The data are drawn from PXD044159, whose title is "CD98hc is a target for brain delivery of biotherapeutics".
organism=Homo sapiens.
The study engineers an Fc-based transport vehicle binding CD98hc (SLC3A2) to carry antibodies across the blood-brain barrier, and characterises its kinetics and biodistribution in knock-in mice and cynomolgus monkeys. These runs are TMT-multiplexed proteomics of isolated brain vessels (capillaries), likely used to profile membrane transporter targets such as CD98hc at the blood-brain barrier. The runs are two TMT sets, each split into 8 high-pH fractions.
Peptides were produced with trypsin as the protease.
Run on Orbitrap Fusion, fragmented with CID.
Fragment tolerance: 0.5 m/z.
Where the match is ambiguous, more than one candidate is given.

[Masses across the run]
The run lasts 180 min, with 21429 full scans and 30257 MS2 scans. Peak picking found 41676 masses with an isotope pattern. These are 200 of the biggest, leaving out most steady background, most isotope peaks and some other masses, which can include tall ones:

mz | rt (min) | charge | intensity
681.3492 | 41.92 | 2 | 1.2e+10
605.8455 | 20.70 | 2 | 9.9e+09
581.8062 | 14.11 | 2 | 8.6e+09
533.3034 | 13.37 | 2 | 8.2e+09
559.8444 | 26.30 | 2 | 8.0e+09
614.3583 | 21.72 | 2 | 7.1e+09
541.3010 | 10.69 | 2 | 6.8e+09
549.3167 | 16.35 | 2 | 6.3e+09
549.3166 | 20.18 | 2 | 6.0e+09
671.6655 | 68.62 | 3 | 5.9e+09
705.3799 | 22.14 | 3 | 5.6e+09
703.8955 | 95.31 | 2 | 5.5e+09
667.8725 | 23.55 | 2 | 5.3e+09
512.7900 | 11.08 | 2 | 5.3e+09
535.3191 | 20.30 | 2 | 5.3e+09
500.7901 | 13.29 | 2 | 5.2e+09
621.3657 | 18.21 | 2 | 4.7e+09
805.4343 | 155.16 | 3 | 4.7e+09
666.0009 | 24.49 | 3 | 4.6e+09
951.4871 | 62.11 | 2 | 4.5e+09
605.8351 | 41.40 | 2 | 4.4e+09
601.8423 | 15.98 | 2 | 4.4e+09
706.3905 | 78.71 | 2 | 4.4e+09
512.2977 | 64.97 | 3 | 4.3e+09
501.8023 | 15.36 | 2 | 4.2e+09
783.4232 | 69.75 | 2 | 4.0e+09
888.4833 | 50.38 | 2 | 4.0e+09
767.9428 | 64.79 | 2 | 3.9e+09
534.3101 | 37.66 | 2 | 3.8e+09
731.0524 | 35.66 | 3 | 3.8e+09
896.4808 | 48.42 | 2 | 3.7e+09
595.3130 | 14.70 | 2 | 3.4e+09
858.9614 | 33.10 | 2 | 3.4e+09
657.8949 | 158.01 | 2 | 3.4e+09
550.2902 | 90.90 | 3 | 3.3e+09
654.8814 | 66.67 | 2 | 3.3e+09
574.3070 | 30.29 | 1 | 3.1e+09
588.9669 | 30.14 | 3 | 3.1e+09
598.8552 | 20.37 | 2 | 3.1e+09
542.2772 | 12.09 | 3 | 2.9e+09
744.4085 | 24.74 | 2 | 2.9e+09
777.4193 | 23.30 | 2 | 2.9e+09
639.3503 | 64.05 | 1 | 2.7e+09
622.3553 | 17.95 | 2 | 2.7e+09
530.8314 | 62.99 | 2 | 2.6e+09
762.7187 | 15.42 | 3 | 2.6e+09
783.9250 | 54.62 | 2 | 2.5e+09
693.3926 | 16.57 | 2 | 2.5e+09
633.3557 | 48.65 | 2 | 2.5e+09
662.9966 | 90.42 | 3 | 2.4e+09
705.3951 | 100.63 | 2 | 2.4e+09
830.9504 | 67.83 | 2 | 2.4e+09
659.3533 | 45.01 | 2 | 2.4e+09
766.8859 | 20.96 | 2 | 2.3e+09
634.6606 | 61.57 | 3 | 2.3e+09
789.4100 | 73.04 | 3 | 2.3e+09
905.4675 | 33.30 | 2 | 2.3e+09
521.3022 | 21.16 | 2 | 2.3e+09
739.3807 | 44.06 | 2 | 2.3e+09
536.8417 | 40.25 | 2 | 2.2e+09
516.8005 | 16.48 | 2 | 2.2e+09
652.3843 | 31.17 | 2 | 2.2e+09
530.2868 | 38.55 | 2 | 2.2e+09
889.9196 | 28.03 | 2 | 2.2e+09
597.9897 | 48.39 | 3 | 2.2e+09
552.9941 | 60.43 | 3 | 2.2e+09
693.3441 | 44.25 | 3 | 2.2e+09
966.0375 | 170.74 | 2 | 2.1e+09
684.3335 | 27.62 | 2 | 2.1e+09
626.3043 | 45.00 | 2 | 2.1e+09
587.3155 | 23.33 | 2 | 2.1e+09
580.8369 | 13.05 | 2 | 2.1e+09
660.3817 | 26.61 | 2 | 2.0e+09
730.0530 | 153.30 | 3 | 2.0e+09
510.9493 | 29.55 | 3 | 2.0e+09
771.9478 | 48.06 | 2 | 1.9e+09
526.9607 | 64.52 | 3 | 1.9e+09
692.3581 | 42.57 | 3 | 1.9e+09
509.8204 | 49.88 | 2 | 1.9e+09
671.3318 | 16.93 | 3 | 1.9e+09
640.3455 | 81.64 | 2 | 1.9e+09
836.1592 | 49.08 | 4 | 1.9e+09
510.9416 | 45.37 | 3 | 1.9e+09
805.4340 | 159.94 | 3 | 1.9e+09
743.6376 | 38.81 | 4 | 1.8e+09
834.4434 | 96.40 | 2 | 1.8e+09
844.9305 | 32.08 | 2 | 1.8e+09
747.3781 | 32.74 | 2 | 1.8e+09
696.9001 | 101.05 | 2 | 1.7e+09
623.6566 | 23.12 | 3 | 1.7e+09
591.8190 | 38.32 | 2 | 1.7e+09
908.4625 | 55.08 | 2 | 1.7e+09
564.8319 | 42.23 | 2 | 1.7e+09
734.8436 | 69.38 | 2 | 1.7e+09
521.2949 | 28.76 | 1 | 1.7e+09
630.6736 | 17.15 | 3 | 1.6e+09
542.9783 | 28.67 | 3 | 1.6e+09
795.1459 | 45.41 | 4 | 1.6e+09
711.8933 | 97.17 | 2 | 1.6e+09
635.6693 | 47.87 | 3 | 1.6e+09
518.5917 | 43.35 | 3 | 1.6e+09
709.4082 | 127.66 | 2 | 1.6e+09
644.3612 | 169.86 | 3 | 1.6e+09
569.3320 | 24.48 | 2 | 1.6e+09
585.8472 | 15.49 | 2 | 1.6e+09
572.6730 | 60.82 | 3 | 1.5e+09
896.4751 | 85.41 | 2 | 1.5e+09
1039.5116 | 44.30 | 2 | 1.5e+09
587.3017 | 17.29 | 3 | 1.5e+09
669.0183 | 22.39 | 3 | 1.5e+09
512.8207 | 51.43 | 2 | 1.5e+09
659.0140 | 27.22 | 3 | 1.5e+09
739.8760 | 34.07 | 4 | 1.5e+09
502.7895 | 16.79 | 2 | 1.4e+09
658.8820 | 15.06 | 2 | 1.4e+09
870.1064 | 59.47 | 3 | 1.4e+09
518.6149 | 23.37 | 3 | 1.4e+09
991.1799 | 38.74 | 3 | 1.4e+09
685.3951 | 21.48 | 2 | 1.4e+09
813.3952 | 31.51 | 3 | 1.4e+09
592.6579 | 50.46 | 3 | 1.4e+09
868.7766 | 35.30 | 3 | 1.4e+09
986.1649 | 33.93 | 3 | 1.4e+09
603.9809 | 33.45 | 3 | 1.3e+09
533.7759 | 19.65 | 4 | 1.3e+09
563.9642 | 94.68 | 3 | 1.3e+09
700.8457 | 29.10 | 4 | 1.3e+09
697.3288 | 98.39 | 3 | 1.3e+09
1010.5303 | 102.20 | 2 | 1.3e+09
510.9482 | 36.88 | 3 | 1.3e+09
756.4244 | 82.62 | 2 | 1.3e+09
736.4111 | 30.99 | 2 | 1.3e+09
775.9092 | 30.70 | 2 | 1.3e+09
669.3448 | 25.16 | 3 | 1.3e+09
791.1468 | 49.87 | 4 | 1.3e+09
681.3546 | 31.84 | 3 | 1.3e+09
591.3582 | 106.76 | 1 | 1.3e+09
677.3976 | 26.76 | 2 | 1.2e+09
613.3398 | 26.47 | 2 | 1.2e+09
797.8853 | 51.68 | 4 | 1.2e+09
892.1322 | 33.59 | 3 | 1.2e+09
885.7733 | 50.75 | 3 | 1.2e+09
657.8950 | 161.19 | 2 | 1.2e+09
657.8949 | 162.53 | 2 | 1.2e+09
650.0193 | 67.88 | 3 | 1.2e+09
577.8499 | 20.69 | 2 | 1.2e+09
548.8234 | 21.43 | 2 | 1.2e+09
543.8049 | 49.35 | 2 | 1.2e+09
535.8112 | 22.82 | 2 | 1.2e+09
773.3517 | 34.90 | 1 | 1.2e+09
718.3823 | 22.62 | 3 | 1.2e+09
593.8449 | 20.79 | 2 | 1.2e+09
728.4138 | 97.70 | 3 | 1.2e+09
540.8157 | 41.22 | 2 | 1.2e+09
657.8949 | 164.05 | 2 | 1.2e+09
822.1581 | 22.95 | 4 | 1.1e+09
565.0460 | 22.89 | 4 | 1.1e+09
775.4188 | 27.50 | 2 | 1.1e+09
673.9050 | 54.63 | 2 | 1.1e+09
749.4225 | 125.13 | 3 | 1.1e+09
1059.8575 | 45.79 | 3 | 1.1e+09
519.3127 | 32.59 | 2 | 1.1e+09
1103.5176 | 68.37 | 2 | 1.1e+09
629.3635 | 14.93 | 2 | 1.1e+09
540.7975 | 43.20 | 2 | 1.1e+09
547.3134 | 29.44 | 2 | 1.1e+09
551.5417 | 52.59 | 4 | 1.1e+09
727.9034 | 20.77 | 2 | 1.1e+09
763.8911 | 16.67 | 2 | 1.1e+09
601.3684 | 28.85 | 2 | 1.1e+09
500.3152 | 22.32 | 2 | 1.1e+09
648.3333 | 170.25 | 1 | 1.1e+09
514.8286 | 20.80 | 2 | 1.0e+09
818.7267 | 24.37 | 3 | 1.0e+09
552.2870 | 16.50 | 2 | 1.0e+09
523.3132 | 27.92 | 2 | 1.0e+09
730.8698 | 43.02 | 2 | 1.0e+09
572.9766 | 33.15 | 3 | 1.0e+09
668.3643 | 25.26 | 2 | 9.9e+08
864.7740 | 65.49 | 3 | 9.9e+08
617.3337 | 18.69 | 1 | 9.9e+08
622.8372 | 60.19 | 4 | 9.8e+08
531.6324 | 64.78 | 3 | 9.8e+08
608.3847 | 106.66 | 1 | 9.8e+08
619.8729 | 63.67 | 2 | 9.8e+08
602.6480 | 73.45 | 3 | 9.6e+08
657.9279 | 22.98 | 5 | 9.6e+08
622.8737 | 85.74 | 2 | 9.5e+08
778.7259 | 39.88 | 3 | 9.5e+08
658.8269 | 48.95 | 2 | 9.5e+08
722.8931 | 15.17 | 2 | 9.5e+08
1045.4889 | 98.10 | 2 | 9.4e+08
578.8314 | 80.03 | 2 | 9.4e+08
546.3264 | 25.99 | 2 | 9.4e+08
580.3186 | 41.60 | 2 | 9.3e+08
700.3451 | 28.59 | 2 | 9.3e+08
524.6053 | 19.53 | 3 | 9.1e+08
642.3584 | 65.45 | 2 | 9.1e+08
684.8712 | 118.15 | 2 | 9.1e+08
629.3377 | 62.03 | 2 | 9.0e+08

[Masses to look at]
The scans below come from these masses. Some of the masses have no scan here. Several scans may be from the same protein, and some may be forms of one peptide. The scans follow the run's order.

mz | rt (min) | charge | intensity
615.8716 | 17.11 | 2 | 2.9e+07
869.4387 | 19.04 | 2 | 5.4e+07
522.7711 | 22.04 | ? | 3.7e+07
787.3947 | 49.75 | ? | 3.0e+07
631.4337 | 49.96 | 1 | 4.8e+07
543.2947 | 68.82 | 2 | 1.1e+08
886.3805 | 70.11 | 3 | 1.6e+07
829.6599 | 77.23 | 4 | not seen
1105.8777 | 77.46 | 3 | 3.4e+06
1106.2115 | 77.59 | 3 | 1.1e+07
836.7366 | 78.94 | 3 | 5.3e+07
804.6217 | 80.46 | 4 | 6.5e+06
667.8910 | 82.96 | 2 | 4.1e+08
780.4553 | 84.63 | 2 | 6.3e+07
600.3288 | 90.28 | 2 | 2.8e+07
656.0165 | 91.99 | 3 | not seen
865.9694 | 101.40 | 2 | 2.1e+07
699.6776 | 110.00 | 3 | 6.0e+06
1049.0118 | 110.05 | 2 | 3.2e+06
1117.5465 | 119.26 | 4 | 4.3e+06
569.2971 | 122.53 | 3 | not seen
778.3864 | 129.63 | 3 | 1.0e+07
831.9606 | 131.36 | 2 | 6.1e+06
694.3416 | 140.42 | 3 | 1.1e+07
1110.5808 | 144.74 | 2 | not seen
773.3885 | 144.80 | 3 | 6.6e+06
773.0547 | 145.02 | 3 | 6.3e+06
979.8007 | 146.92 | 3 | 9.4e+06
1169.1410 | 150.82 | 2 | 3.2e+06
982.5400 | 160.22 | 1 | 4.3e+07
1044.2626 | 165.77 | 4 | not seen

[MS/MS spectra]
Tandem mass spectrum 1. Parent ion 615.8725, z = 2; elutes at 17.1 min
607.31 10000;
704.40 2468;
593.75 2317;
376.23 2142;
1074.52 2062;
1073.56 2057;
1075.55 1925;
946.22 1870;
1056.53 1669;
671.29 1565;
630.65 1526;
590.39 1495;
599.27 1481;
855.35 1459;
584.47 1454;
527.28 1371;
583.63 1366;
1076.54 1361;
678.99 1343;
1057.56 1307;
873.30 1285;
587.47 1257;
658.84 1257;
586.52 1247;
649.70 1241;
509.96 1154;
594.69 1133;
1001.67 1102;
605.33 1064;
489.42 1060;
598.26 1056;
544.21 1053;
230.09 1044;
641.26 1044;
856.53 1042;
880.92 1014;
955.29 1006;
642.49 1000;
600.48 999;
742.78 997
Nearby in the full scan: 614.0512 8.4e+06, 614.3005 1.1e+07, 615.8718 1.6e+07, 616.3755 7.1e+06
Peak labels: 376.23 y1, 489.42 y2, 527.28 b4, 590.39 y3, 607.31 prec-H2O^2, 641.26 b5, 704.40 y4, 855.35 b7, 1074.52 y7
Best hit: RQIENTLK(+229.16)
Match probability: 0.99

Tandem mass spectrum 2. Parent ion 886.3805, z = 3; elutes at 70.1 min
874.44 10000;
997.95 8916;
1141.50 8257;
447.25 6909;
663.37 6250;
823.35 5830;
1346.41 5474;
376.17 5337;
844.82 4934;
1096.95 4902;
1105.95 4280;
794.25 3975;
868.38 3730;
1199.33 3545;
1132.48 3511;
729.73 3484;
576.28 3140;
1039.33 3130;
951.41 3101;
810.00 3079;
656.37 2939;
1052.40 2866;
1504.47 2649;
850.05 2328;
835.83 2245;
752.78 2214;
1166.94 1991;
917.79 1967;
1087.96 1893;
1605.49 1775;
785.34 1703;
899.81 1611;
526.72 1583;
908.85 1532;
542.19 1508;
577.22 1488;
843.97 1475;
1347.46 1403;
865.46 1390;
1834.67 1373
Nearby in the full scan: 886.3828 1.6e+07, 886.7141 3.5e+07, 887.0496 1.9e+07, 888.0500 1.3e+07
Peak labels: 376.17 y1, 447.25 y2, 526.72 y7^2, 542.19 b5, 576.28 y3, 577.22 y3 13C, 656.37 y10^2, 663.37 y4, 729.73 y11^2, 752.78 b13^2, 794.25 b14-H2O^2, 810.00 y12^2, 823.35 y5, 844.82 b15-H2O^2, 908.85 b16-H2O^2, 917.79 b16^2, 951.41 y6, 997.95 b17^2, 1039.33 b9, 1052.40 y7, 1096.95 b19-H2O^2, 1105.95 b19^2, 1132.48 b20-H2O^2, 1141.50 b20^2, 1166.94 y18^2, 1199.33 b10, 1346.41 b11, 1347.46 b11 13C, 1504.47 b13, 1605.49 b14, 1834.67 b16
Best hit: NPLGC(+57.02)SSC(+57.02)YC(+57.02)FGTTTQC(+57.02)SEAK(+229.16)
Match probability: 0.99

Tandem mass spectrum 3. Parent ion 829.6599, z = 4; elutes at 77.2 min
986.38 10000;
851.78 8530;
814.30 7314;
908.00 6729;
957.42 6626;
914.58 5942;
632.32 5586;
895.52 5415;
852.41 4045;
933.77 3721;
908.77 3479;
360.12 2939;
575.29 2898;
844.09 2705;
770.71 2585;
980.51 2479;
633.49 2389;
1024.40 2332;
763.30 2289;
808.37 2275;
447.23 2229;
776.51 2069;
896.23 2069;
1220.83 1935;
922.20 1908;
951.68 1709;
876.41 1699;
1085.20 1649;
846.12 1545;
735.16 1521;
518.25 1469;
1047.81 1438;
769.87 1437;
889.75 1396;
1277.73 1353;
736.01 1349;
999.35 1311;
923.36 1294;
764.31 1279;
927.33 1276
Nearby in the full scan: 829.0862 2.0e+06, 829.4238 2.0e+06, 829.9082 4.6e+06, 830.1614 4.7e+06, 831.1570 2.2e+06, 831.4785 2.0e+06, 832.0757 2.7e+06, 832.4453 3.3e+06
Peak labels: 360.12 y4, 447.23 y5, 518.25 y6, 575.29 y7, 632.32 y8, 633.49 y8 13C, 763.30 y9, 764.31 y9 13C, 776.51 y24^3, 844.09 b16^2, 876.41 y10, 889.75 y28^3, 908.00 b17^2, 914.58 b8-H2O or y19-H2O^2, 922.20 y29^3, 1085.20 b20^2, 1220.83 b23^2
Best hit: (+229.16)-GAPPPGEPGLSHSGSEQPEQTGLLMGGASGGAR
Match probability: 0.99

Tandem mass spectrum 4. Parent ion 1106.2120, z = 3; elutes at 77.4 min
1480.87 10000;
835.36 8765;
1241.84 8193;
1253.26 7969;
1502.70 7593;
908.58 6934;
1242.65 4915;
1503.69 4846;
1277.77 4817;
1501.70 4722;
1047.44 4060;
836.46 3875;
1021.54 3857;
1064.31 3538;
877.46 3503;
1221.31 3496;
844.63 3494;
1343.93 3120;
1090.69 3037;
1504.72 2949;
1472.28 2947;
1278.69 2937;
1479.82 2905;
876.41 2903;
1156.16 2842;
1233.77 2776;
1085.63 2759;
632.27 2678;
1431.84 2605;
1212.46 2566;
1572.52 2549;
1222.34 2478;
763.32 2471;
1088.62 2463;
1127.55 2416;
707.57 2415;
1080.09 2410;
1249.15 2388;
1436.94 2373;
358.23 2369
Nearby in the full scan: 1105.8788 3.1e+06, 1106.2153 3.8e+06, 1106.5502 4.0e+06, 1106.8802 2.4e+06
Against scan 3, this peptide measures about 1.00 Da heavier. Shared peaks include scan 3's b20^2, b23^2, y8, y9 and y10.
Peak labels: 358.23 b2, 632.27 y8, 707.57 b13^2, 763.32 y9, 835.36 b7, 836.46 b7 13C, 876.41 y10, 908.58 b17^2, 1021.54 b19^2, 1064.31 y22^2, 1085.63 b20^2, 1212.46 b23-H2O^2 or b23-NH3^2, 1221.31 b23^2, 1241.84 y26^2, 1277.77 b24^2, 1431.84 y30^2, 1501.70 y16
Best hit: (+229.16)-GAPPPGEPGLSHSGSEQ(+0.98)PEQTGLLMGGASGGAR
Match probability: 0.55

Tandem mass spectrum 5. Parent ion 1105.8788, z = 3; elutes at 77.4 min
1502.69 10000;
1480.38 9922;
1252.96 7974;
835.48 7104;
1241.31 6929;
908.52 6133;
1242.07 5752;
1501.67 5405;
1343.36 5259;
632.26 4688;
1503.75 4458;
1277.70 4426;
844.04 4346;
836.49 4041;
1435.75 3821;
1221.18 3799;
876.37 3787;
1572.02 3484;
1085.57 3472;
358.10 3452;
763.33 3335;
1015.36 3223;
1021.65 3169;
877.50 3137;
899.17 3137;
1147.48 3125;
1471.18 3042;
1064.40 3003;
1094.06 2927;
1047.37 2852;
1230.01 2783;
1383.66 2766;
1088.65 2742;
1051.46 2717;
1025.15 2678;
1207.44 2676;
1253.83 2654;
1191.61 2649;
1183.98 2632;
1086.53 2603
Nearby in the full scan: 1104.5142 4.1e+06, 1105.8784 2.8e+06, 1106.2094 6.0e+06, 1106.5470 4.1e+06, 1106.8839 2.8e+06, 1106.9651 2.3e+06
The same neutral mass as scan 3, at another charge and at about the same time. The peaks in common include scan 3's b16^2, y8, y9 and y10.
Peak labels: 358.10 b2, 632.26 y8, 763.33 y9, 835.48 b7, 836.49 b7 13C, 844.04 b16^2, 876.37 y10, 1064.40 y22^2, 1147.48 y13, 1183.98 y25-NH3^2 or y25-H2O^2, 1241.31 y26^2, 1501.67 y16
Best hit: (+229.16)-GAPPPGEPGLSHSGSEQPEQTGLLMGGASGGAR
Match probability: 0.90

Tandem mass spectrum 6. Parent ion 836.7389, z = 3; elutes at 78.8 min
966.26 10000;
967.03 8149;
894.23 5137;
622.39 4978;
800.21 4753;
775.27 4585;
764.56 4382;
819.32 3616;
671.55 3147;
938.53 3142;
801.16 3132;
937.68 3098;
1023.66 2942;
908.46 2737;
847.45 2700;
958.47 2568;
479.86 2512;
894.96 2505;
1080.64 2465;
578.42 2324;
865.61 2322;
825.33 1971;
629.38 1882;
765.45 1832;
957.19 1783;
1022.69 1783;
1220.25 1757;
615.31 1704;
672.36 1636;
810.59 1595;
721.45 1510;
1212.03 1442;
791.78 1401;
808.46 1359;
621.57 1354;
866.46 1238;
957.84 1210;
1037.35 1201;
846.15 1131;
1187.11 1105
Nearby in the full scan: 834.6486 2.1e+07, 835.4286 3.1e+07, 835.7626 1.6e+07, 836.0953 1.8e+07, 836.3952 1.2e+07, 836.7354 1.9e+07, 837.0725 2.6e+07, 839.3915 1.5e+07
Peak labels: 578.42 b5 or y8^2, 671.55 y10^2, 764.56 y12^2, 800.21 y13^2, 865.61 y14^2, 894.23 y15^2, 937.68 y16^2, 957.19 y17-H2O^2, 966.26 y17^2, 1022.69 y18^2
Best hit: VSYDLGSGMASVVSNQNHNDGK(+229.16)
Match probability: 0.90

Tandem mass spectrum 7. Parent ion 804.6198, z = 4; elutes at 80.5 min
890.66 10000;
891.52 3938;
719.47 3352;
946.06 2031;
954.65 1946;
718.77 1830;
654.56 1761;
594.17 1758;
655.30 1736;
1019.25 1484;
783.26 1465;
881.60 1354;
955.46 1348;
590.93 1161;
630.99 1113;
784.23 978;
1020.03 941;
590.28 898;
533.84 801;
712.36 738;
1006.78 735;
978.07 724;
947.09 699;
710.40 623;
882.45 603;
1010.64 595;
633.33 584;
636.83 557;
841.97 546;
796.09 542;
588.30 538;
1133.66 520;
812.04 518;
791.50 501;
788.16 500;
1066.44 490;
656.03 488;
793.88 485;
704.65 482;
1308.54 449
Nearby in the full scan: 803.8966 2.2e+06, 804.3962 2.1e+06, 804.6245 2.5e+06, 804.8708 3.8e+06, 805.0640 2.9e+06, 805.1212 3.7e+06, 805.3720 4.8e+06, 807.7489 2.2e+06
Peak labels: 533.84 b10^2, 590.28 b11^2, 594.17 y16^3, 630.99 y11^2 or y17-H2O^3, 636.83 y17^3, 655.30 b12^2, 712.36 b6, 718.77 b13^2, 783.26 b7, 791.50 y14^2, 841.97 y15^2, 881.60 y16-H2O^2, 890.66 y16^2, 954.65 y17^2, 1019.25 y18^2, 1066.44 b10, 1308.54 b12
Best hit: NLHM(+15.99)AEAPADLEQPTSSFHVGTC(+57.02)FANAQR
Match probability: 0.90

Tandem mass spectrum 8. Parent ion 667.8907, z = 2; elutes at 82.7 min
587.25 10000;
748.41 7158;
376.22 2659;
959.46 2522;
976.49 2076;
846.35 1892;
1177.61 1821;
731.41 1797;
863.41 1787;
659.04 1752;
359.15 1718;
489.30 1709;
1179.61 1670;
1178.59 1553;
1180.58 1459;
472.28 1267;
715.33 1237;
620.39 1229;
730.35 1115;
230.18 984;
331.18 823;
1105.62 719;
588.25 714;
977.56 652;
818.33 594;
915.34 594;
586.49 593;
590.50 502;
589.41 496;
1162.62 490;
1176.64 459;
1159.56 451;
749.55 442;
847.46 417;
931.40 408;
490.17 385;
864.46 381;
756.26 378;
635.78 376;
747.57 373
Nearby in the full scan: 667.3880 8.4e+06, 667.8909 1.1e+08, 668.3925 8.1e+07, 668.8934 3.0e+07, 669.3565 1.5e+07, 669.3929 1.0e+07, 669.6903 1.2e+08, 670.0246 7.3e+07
Peak labels: 331.18 a1, 359.15 b1, 376.22 y1, 472.28 b2, 489.30 y2, 490.17 y2 13C, 587.25 b3, 588.25 b3 13C, 620.39 y3, 659.04 prec-H2O^2, 715.33 b4, 730.35 y4-H2O, 731.41 y4-NH3, 748.41 y4, 749.55 y4 13C, 818.33 a5, 846.35 b5, 847.46 b5 13C, 863.41 y5, 864.46 y5 13C, 931.40 a6, 959.46 b6, 976.49 y6, 977.56 y6 13C
Best hit: (+229.16)-EIDQMIK(+229.16)
Match probability: 0.99

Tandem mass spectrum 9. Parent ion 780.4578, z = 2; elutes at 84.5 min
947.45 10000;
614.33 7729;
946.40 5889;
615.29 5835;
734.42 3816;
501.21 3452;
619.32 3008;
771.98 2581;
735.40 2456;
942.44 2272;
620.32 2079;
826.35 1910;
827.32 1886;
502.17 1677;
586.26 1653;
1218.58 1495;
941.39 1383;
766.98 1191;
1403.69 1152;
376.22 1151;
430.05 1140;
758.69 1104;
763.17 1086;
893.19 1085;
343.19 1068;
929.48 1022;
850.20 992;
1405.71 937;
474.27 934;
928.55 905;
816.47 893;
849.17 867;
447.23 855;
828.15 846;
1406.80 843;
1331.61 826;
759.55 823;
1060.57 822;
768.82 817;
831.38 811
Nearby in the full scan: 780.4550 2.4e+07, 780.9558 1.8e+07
Peak labels: 343.19 b1, 376.22 y1, 430.05 b2, 447.23 y2, 501.21 b3, 586.26 a4, 614.33 b4, 619.32 y4, 734.42 y5, 826.35 b6, 831.38 y6-H2O, 929.48 y7-NH3, 941.39 b7, 946.40 y7
Best hit: (+229.16)-LSAIPN(+0.98)DTAAK(+229.16)
Match probability: 0.98

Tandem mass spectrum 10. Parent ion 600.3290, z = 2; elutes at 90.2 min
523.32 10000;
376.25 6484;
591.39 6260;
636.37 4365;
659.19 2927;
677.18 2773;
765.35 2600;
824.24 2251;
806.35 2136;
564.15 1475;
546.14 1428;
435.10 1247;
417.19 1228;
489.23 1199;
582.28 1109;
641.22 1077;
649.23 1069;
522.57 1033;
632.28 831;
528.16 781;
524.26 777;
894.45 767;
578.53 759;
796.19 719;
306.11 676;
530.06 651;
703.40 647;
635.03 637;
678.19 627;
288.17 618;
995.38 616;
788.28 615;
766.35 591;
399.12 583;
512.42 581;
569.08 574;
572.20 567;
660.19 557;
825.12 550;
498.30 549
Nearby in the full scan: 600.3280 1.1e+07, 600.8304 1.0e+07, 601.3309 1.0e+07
Peak labels: 288.17 b3-H2O, 306.11 b3, 376.25 y1, 417.19 b4-H2O, 435.10 b4, 489.23 y6-H2O^2, 498.30 y6^2, 523.32 y2, 524.26 y2 13C, 546.14 b5-H2O, 564.15 b5, 591.39 prec-H2O^2, 636.37 y3, 649.23 a6, 659.19 b6-H2O, 660.19 b6-H2O 13C, 677.18 b6, 678.19 b6 13C, 765.35 y4, 766.35 y4 13C, 806.35 b7-H2O, 824.24 b7, 825.12 b7 13C, 894.45 y5, 995.38 y6
Best hit: FGTEELFK(+229.16)
Match probability: 0.99

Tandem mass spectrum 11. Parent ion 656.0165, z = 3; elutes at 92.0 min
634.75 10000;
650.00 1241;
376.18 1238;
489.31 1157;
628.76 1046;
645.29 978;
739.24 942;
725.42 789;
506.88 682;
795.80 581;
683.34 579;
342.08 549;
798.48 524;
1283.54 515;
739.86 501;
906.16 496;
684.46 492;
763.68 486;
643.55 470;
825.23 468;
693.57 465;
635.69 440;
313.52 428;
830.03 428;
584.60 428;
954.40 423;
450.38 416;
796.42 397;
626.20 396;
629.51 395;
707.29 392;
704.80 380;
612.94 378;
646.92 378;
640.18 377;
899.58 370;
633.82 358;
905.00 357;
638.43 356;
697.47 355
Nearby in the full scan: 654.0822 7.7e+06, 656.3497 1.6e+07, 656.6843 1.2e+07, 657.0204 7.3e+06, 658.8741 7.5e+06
Peak labels: 376.18 y1, 450.38 y6^2, 489.31 y2, 506.88 y7^2, 626.20 y3, 650.00 prec-H2O^3, 683.34 y4, 739.24 b11^2, 795.80 b12^2, 798.48 y5, 825.23 b5, 899.58 y6, 954.40 b6, 1283.54 b9
Best hit: (+229.16)-DFM(+15.99)SVELTDGHIK(+229.16)
Match probability: 0.99

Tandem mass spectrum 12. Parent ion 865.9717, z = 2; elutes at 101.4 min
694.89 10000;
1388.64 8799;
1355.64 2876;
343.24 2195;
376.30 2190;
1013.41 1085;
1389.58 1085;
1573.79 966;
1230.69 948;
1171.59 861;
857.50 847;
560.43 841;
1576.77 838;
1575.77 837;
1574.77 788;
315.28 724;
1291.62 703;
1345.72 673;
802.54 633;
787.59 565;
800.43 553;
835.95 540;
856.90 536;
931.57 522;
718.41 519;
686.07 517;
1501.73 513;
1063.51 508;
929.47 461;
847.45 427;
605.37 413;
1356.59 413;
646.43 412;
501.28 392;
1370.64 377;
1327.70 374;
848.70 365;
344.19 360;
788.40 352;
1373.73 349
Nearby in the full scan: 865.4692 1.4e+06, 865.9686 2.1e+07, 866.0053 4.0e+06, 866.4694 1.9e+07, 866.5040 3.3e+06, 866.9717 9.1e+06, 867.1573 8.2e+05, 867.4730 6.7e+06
Peak labels: 315.28 a1, 343.24 b1, 376.30 y1, 605.37 y3, 646.43 y9^2, 694.89 y10^2, 718.41 y4, 847.45 y5, 856.90 prec-H2O^2, 1013.41 b7, 1063.51 y7, 1291.62 y9, 1327.70 a10, 1355.64 b10, 1356.59 b10 13C, 1370.64 y10-H2O, 1388.64 y10, 1389.58 y10 13C
Best hit: (+229.16)-LPPMSEELNDK(+229.16)
Match probability: 0.99

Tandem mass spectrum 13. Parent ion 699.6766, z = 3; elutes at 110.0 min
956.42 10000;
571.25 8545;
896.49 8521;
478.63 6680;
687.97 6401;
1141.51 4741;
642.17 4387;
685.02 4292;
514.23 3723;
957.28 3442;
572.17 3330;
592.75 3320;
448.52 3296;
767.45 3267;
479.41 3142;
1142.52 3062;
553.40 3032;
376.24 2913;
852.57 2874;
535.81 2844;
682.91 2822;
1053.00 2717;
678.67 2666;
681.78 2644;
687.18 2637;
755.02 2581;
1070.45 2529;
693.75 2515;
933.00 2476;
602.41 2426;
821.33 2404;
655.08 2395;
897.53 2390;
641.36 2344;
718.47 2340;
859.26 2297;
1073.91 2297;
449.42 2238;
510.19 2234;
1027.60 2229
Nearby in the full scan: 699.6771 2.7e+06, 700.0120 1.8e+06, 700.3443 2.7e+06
Peak labels: 478.63 y8^2, 510.19 y4, 535.81 y9^2, 571.25 b8^2 or b3, 693.75 prec-H2O^3, 755.02 y13-H2O^2, 767.45 b5, 859.26 y7, 896.49 b6, 897.53 b6 13C, 956.42 y8, 957.28 y8 13C, 1027.60 b7, 1070.45 y9, 1141.51 b8, 1142.52 b8 13C
Best hit: (+229.16)-LEVPVEMNPEGYM(+15.99)TSR
Match probability: 0.90

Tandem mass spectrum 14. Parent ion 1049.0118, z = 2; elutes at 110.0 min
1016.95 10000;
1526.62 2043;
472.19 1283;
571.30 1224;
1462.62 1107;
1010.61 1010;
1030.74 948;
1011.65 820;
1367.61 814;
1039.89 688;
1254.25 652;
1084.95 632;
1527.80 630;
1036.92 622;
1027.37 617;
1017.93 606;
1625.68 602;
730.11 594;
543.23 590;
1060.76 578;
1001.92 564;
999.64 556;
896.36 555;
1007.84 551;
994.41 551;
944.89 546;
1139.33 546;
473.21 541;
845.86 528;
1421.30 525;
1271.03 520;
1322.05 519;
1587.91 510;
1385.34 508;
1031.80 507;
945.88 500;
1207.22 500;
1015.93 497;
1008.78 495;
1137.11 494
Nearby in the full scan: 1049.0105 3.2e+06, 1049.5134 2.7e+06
Peak labels: 472.19 b2, 473.21 b2 13C, 543.23 a3, 571.30 b3, 730.11 y6, 896.36 b6, 1027.37 b7, 1039.89 prec-H2O^2, 1367.61 b10, 1526.62 y13, 1527.80 y13 13C, 1625.68 y14
Best hit: (+229.16)-LEVPVEMNPEGYM(+15.99)TSR
Match probability: 0.85

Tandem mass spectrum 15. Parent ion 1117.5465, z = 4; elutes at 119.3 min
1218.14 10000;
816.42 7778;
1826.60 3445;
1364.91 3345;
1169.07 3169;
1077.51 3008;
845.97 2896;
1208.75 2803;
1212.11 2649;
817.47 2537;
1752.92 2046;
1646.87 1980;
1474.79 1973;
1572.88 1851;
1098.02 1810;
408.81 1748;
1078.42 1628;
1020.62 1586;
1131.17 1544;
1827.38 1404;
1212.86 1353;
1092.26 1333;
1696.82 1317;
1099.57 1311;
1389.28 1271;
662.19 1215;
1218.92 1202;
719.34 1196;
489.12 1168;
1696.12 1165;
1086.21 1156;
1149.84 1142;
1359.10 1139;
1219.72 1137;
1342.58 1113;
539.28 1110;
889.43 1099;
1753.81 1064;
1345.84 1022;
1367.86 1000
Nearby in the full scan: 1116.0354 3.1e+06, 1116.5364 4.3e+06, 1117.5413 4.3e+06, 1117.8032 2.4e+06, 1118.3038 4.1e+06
Peak labels: 408.81 y5^2, 489.12 y2, 539.28 y8^2, 662.19 y10^2, 719.34 y4, 816.42 y5, 817.47 y5 13C, 845.97 b15^2, 889.43 b16^2, 1020.62 y7, 1077.51 y8, 1078.42 y8 13C, 1098.02 b31^3, 1131.17 b32^3, 1169.07 b34^3, 1218.14 b35^3, 1345.84 y24^2, 1364.91 b39^3, 1389.28 y25^2, 1474.79 b28^2 or b13-NH3, 1572.88 b30^2, 1696.12 b32^2, 1826.60 b35^2
Best hit: HRIELTVDGNQVEAQSPNPASTSADTNDPVFVGGFPDDLK(+229.16)
Match probability: 0.90

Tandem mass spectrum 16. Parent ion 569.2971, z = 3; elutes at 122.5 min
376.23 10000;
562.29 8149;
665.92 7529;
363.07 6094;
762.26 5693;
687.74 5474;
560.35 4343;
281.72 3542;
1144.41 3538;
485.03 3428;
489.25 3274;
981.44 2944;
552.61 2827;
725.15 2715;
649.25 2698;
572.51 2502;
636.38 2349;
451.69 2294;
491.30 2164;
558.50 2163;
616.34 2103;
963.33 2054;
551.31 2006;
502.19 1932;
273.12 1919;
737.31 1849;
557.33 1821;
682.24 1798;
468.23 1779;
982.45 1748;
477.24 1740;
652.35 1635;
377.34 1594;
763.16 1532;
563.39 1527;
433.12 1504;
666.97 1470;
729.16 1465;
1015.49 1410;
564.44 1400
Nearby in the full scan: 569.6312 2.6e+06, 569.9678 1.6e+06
Peak labels: 281.72 y2^2, 363.07 y3^2, 376.23 y1, 377.34 y1 13C, 485.03 y5^2, 491.30 b8^2, 562.29 y2, 563.39 y2 13C, 665.92 b10^2, 737.31 b6, 981.44 b8, 982.45 b8 13C, 1144.41 b9
Best hit: EDLHLEPFYWK(+229.16)
Match probability: 0.70

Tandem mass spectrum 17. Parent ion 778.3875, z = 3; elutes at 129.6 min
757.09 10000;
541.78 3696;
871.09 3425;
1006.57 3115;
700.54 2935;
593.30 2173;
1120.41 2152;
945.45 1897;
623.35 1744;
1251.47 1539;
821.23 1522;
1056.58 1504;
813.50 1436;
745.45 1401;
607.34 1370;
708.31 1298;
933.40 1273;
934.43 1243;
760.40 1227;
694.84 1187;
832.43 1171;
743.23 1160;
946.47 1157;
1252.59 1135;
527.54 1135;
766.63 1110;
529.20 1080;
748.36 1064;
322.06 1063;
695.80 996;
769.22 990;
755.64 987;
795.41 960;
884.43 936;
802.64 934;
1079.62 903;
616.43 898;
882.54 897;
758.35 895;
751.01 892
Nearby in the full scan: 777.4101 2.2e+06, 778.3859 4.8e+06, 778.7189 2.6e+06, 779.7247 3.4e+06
Peak labels: 322.06 y2, 529.20 a3, 541.78 b7^2, 593.30 y5, 607.34 b8^2, 694.84 y12^2, 700.54 b10^2, 708.31 y6, 757.09 b11^2, 813.50 b12^2, 821.23 y7, 832.43 b5, 871.09 b13^2, 945.45 b6, 946.47 b6 13C, 1006.57 b16^2, 1120.41 y10, 1251.47 y11, 1252.59 y11 13C
Best hit: (+229.16)-ETPQFLHMGEIIDGVDM(+15.99)R
Match probability: 0.99

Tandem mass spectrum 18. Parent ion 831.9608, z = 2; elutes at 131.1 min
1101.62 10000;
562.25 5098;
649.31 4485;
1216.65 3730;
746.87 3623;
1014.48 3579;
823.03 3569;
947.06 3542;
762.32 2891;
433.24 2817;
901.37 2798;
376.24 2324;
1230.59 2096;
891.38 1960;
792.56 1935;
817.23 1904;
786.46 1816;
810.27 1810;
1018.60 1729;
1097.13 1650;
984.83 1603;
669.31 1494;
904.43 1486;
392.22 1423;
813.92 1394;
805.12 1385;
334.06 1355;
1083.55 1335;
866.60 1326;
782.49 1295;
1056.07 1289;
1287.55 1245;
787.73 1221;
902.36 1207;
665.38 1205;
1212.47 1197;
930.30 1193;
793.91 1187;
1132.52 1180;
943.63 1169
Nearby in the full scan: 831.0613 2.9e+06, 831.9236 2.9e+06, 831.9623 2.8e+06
Peak labels: 334.06 b3, 376.24 y1, 433.24 y2, 562.25 y3 or b5, 649.31 y4, 665.38 y10^2, 746.87 y11^2, 762.32 y5, 782.49 y12^2, 823.03 prec-H2O^2, 891.38 y6, 901.37 b8, 902.36 b8 13C, 1014.48 b9, 1083.55 b10-H2O or y8-H2O, 1101.62 y8, 1212.47 b11-H2O, 1216.65 y9, 1230.59 b11, 1287.55 b12
Best hit: VAYLDPLELSEGK(+229.16)
Match probability: 0.99

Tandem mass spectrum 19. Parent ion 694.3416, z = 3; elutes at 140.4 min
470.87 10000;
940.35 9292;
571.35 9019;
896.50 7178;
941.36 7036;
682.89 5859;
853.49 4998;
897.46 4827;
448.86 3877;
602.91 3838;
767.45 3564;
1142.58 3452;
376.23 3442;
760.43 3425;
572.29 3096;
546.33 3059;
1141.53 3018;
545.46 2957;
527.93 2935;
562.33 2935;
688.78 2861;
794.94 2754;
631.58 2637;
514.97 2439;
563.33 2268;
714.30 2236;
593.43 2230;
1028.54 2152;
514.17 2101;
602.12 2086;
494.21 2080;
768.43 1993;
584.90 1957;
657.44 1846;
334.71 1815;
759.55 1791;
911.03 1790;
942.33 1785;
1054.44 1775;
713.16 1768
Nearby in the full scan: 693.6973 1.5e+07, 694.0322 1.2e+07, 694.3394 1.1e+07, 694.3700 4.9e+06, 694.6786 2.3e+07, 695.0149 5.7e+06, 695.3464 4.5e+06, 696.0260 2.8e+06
Compared with scan 13, the neutral mass is about 16.01 Da lighter. Shared peaks include that scan's b5, b6 and b8. Shifted by that mass, divided by the ion's charge: that scan's y4 to 494.21, y8 to 940.35, y8^2 to 470.87, y9 to 1054.44, y9^2 to 527.93.
Peak labels: 334.71 b4^2, 470.87 y8^2, 494.21 y4, 527.93 y9^2, 562.33 b8-H2O^2, 571.35 b3 or b8^2, 593.43 y10^2, 713.16 b11^2, 714.30 y6, 767.45 b5, 768.43 b5 13C, 896.50 b6, 897.46 b6 13C, 940.35 y8, 941.36 y8 13C, 1054.44 y9, 1141.53 b8
Best hit: (+229.16)-LEVPVEMNPEGYMTSR
Match probability: 0.90

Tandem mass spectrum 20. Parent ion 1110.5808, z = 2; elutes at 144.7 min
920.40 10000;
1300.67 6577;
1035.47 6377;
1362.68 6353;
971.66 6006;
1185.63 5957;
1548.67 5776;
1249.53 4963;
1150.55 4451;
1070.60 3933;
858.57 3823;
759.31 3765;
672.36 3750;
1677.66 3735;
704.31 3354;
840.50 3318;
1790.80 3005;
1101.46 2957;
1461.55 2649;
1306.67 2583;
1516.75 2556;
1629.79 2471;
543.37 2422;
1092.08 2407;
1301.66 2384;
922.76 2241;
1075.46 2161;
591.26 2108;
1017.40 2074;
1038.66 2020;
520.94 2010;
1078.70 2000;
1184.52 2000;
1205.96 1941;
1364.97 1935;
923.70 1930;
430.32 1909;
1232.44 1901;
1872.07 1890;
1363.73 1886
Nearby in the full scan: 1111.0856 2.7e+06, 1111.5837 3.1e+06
Peak labels: 430.32 b2, 543.37 b3, 591.26 y7, 672.36 b4, 704.31 y8, 759.31 b5, 840.50 b6-H2O, 858.57 b6, 920.40 y10, 971.66 b7, 1017.40 y11-H2O, 1035.47 y11, 1070.60 b8, 1101.46 prec-H2O^2, 1150.55 y12, 1185.63 b9, 1232.44 y13-NH3, 1249.53 y13, 1300.67 b10, 1301.66 b10 13C, 1362.68 y14, 1363.73 y14 13C, 1461.55 y15, 1516.75 b12, 1548.67 y16, 1629.79 b13, 1677.66 y17, 1790.80 y18, 1872.07 b17
Best hit: (+229.16)-TVLESVLVDDSELGGAGSSR
Match probability: 0.99

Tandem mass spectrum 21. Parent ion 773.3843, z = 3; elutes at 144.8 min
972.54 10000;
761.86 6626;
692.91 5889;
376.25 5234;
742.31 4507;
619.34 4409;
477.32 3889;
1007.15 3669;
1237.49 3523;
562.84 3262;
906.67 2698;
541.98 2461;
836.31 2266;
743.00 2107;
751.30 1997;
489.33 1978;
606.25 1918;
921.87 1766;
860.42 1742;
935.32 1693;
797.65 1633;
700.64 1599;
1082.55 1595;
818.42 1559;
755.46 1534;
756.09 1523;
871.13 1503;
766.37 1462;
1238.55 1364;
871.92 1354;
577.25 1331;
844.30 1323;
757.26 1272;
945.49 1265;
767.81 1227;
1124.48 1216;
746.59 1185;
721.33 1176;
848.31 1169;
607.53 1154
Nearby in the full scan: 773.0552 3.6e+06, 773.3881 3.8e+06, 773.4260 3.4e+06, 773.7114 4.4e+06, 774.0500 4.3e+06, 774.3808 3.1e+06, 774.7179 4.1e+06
Peak labels: none
Best hit: unidentified

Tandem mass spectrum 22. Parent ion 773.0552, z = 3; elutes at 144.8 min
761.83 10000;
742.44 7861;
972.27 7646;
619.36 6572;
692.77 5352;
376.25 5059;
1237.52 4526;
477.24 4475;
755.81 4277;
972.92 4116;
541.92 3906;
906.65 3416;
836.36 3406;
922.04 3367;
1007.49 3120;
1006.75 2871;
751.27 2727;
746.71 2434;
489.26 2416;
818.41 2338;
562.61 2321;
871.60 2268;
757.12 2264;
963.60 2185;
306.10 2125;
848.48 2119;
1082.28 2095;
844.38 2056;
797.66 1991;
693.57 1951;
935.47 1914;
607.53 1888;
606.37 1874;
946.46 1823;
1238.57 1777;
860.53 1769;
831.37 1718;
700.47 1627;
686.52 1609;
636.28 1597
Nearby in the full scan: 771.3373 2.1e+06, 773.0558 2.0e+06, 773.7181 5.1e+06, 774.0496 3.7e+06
Compared with scan 17, the neutral mass is about 16.00 Da lighter. Shared peaks include scan 17's b7^2, b8^2, b10^2, b11^2 and b16^2. Moved by the same mass: that scan's y2 to 306.10.
Peak labels: 306.10 y2, 541.92 b7^2, 607.53 b8^2, 636.28 b9^2, 700.47 b10^2, 757.12 b11^2, 1006.75 b16^2
Best hit: (+229.16)-ETPQFLHMGEIIDGVDMR
Match probability: 0.90

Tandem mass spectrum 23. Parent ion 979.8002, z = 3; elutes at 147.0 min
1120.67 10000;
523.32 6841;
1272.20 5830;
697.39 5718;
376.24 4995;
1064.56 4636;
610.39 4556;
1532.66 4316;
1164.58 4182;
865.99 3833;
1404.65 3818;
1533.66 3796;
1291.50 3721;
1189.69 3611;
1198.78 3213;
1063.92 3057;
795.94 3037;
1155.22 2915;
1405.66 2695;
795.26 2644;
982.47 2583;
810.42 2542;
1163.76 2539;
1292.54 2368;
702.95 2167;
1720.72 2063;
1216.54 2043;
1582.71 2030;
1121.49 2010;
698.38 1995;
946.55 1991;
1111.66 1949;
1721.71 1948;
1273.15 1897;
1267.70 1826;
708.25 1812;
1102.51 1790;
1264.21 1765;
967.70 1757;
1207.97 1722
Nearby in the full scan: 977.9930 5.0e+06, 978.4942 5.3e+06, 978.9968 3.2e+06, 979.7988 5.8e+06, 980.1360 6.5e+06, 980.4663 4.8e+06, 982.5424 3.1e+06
Peak labels: 376.24 y1, 523.32 y2, 610.39 y3, 697.39 y4, 698.38 y4 13C, 702.95 y10^2 or b10^2, 795.26 b12^2, 810.42 y5, 946.55 b6, 982.47 b15^2, 1063.92 b16^2, 1102.51 y7, 1120.67 b17^2, 1155.22 b18-H2O^2, 1163.76 b18^2, 1198.78 b19-H2O^2, 1207.97 b19^2, 1216.54 y8, 1272.20 b20-H2O^2, 1291.50 b9, 1292.54 b9 13C, 1404.65 y10, 1405.66 y10 13C, 1532.66 b11 or y11, 1720.72 b13, 1721.71 b13 13C
Best hit: (+229.16)-NQDETEDTELQGMNEYLSSFK(+229.16) selected as M+1
Match probability: 0.75
Alternative assignments: (+229.16)-N(+0.98)QDETEDTELQGMNEYLSSFK(+229.16) (confidence 0.05)

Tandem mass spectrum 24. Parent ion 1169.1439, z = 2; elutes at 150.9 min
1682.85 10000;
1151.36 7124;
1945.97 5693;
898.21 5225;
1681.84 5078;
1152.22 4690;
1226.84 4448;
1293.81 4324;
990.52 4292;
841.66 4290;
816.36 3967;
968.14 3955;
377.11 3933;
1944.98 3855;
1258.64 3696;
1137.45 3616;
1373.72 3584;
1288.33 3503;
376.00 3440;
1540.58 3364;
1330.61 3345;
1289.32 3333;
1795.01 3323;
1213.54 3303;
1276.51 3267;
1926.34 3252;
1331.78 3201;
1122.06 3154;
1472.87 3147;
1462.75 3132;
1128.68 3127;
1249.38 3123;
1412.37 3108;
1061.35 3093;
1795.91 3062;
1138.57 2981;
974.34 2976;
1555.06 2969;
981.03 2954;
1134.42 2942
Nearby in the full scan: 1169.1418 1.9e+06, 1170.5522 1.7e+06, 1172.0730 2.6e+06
Peak labels: 376.00 y1, 816.36 y5, 841.66 y13^2, 898.21 y14^2, 1128.68 y8, 1681.84 y13, 1795.01 y14, 1795.91 y14 13C
Best hit: AEQTILPLVDEALQHTTTK(+229.16)
Match probability: 0.60

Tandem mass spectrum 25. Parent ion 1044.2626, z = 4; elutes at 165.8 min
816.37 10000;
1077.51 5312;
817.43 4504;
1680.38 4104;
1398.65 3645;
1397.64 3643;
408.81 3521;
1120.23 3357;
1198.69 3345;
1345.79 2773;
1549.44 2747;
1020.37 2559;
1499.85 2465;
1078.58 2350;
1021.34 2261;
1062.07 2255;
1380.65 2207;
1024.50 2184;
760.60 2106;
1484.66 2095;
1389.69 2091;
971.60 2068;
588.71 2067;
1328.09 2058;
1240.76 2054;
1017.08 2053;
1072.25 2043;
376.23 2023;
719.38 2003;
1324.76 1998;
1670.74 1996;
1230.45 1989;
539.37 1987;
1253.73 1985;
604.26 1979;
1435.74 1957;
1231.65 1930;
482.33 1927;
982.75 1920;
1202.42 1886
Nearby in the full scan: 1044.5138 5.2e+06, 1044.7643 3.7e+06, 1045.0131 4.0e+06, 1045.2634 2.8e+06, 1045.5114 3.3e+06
Compared with scan 15, this peptide measures about 293.14 Da lighter. The peaks in common include that scan's y4, y5, y5^2, y7, y8, y8^2 and y24^2. Shifted by that mass, divided by the ion's charge: scan 15's b32^2 to 1549.44 (b30^2 here).
Peak labels: 376.23 y1, 408.81 y5^2, 482.33 y6^2, 539.37 y8^2, 588.71 y9^2, 604.26 y3, 719.38 y4, 760.60 y12^2, 816.37 y5, 817.43 y5 13C, 1020.37 y7, 1062.07 y18^2, 1077.51 y8, 1078.58 y8 13C, 1198.69 b11, 1328.09 b26^2, 1345.79 y24^2, 1397.64 b13, 1398.65 b13 13C, 1484.66 b14, 1499.85 b29^2, 1549.44 b30^2, 1670.74 b33-H2O^2
Best hit: IELTVDGNQVEAQSPNPASTSADTNDPVFVGGFPDDLK(+229.16)
Match probability: 0.90

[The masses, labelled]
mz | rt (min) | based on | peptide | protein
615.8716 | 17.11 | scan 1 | RQIENTLK(+229.16) | LAMA2
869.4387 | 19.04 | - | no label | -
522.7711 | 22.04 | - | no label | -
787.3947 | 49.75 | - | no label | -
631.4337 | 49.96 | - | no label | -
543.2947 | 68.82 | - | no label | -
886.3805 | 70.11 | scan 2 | NPLGC(+57.02)SSC(+57.02)YC(+57.02)FGTTTQC(+57.02)SEAK(+229.16) | LAMA2
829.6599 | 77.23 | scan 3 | (+229.16)-GAPPPGEPGLSHSGSEQPEQTGLLMGGASGGAR | BCAM
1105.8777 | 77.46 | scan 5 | (+229.16)-GAPPPGEPGLSHSGSEQPEQTGLLMGGASGGAR | BCAM
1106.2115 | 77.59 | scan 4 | (+229.16)-GAPPPGEPGLSHSGSEQ(+0.98)PEQTGLLMGGASGGAR (uncertain) | BCAM, if the peptide is right
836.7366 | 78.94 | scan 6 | VSYDLGSGMASVVSNQNHNDGK(+229.16) | LAMA2
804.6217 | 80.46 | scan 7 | NLHM(+15.99)AEAPADLEQPTSSFHVGTC(+57.02)FANAQR | LAMA2
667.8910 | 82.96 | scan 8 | (+229.16)-EIDQMIK(+229.16) | LAMA2
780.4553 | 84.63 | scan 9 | (+229.16)-LSAIPN(+0.98)DTAAK(+229.16) | LAMA2
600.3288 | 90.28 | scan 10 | FGTEELFK(+229.16) | CHD4 (or a close relative)
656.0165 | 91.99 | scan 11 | (+229.16)-DFM(+15.99)SVELTDGHIK(+229.16) | LAMA2
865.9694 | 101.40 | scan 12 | (+229.16)-LPPMSEELNDK(+229.16) | LAMA2
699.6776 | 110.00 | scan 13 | (+229.16)-LEVPVEMNPEGYM(+15.99)TSR | BCAM
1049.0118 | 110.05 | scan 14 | (+229.16)-LEVPVEMNPEGYM(+15.99)TSR | BCAM
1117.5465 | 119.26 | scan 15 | HRIELTVDGNQVEAQSPNPASTSADTNDPVFVGGFPDDLK(+229.16) | LAMA2
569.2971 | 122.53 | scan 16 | EDLHLEPFYWK(+229.16) (uncertain) | LAMA2, if the peptide is right
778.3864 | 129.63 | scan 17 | (+229.16)-ETPQFLHMGEIIDGVDM(+15.99)R | CEMIP2
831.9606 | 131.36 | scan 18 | VAYLDPLELSEGK(+229.16) | BCAM
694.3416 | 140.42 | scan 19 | (+229.16)-LEVPVEMNPEGYMTSR | BCAM
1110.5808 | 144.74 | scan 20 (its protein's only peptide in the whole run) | (+229.16)-TVLESVLVDDSELGGAGSSR | PTGDR2 (rests on one peptide)
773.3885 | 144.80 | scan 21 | no label | -
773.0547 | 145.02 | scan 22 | (+229.16)-ETPQFLHMGEIIDGVDMR | CEMIP2
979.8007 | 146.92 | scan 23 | (+229.16)-NQDETEDTELQGMNEYLSSFK(+229.16) selected as M+1 (uncertain) | CHD4, if the peptide is right
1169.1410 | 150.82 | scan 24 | AEQTILPLVDEALQHTTTK(+229.16) (uncertain) | LAMA2, if the peptide is right
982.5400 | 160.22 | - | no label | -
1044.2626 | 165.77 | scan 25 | IELTVDGNQVEAQSPNPASTSADTNDPVFVGGFPDDLK(+229.16) | LAMA2

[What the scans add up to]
- Scans 1, 2, 6, 7, 8, 9, 11, 12, 15 and 25: 10 peptides of Laminin subunit alpha-2 (LAMA2, P24043). These scans cover residues 1159-1179, 1720-1726, 1826-1833, 1863-1873, 2023-2033, 2387-2421, 2912-2940 and 3035-3074 of its 3122 residues. Scans 16 and 24 may belong here too.
- Scans 3, 5, 13, 14, 18 and 19: 3 peptides of Basal cell adhesion molecule (BCAM, P50895). These scans cover residues 192-207, 358-370 and 586-618 of its 628 residues. Scan 4 may belong here too.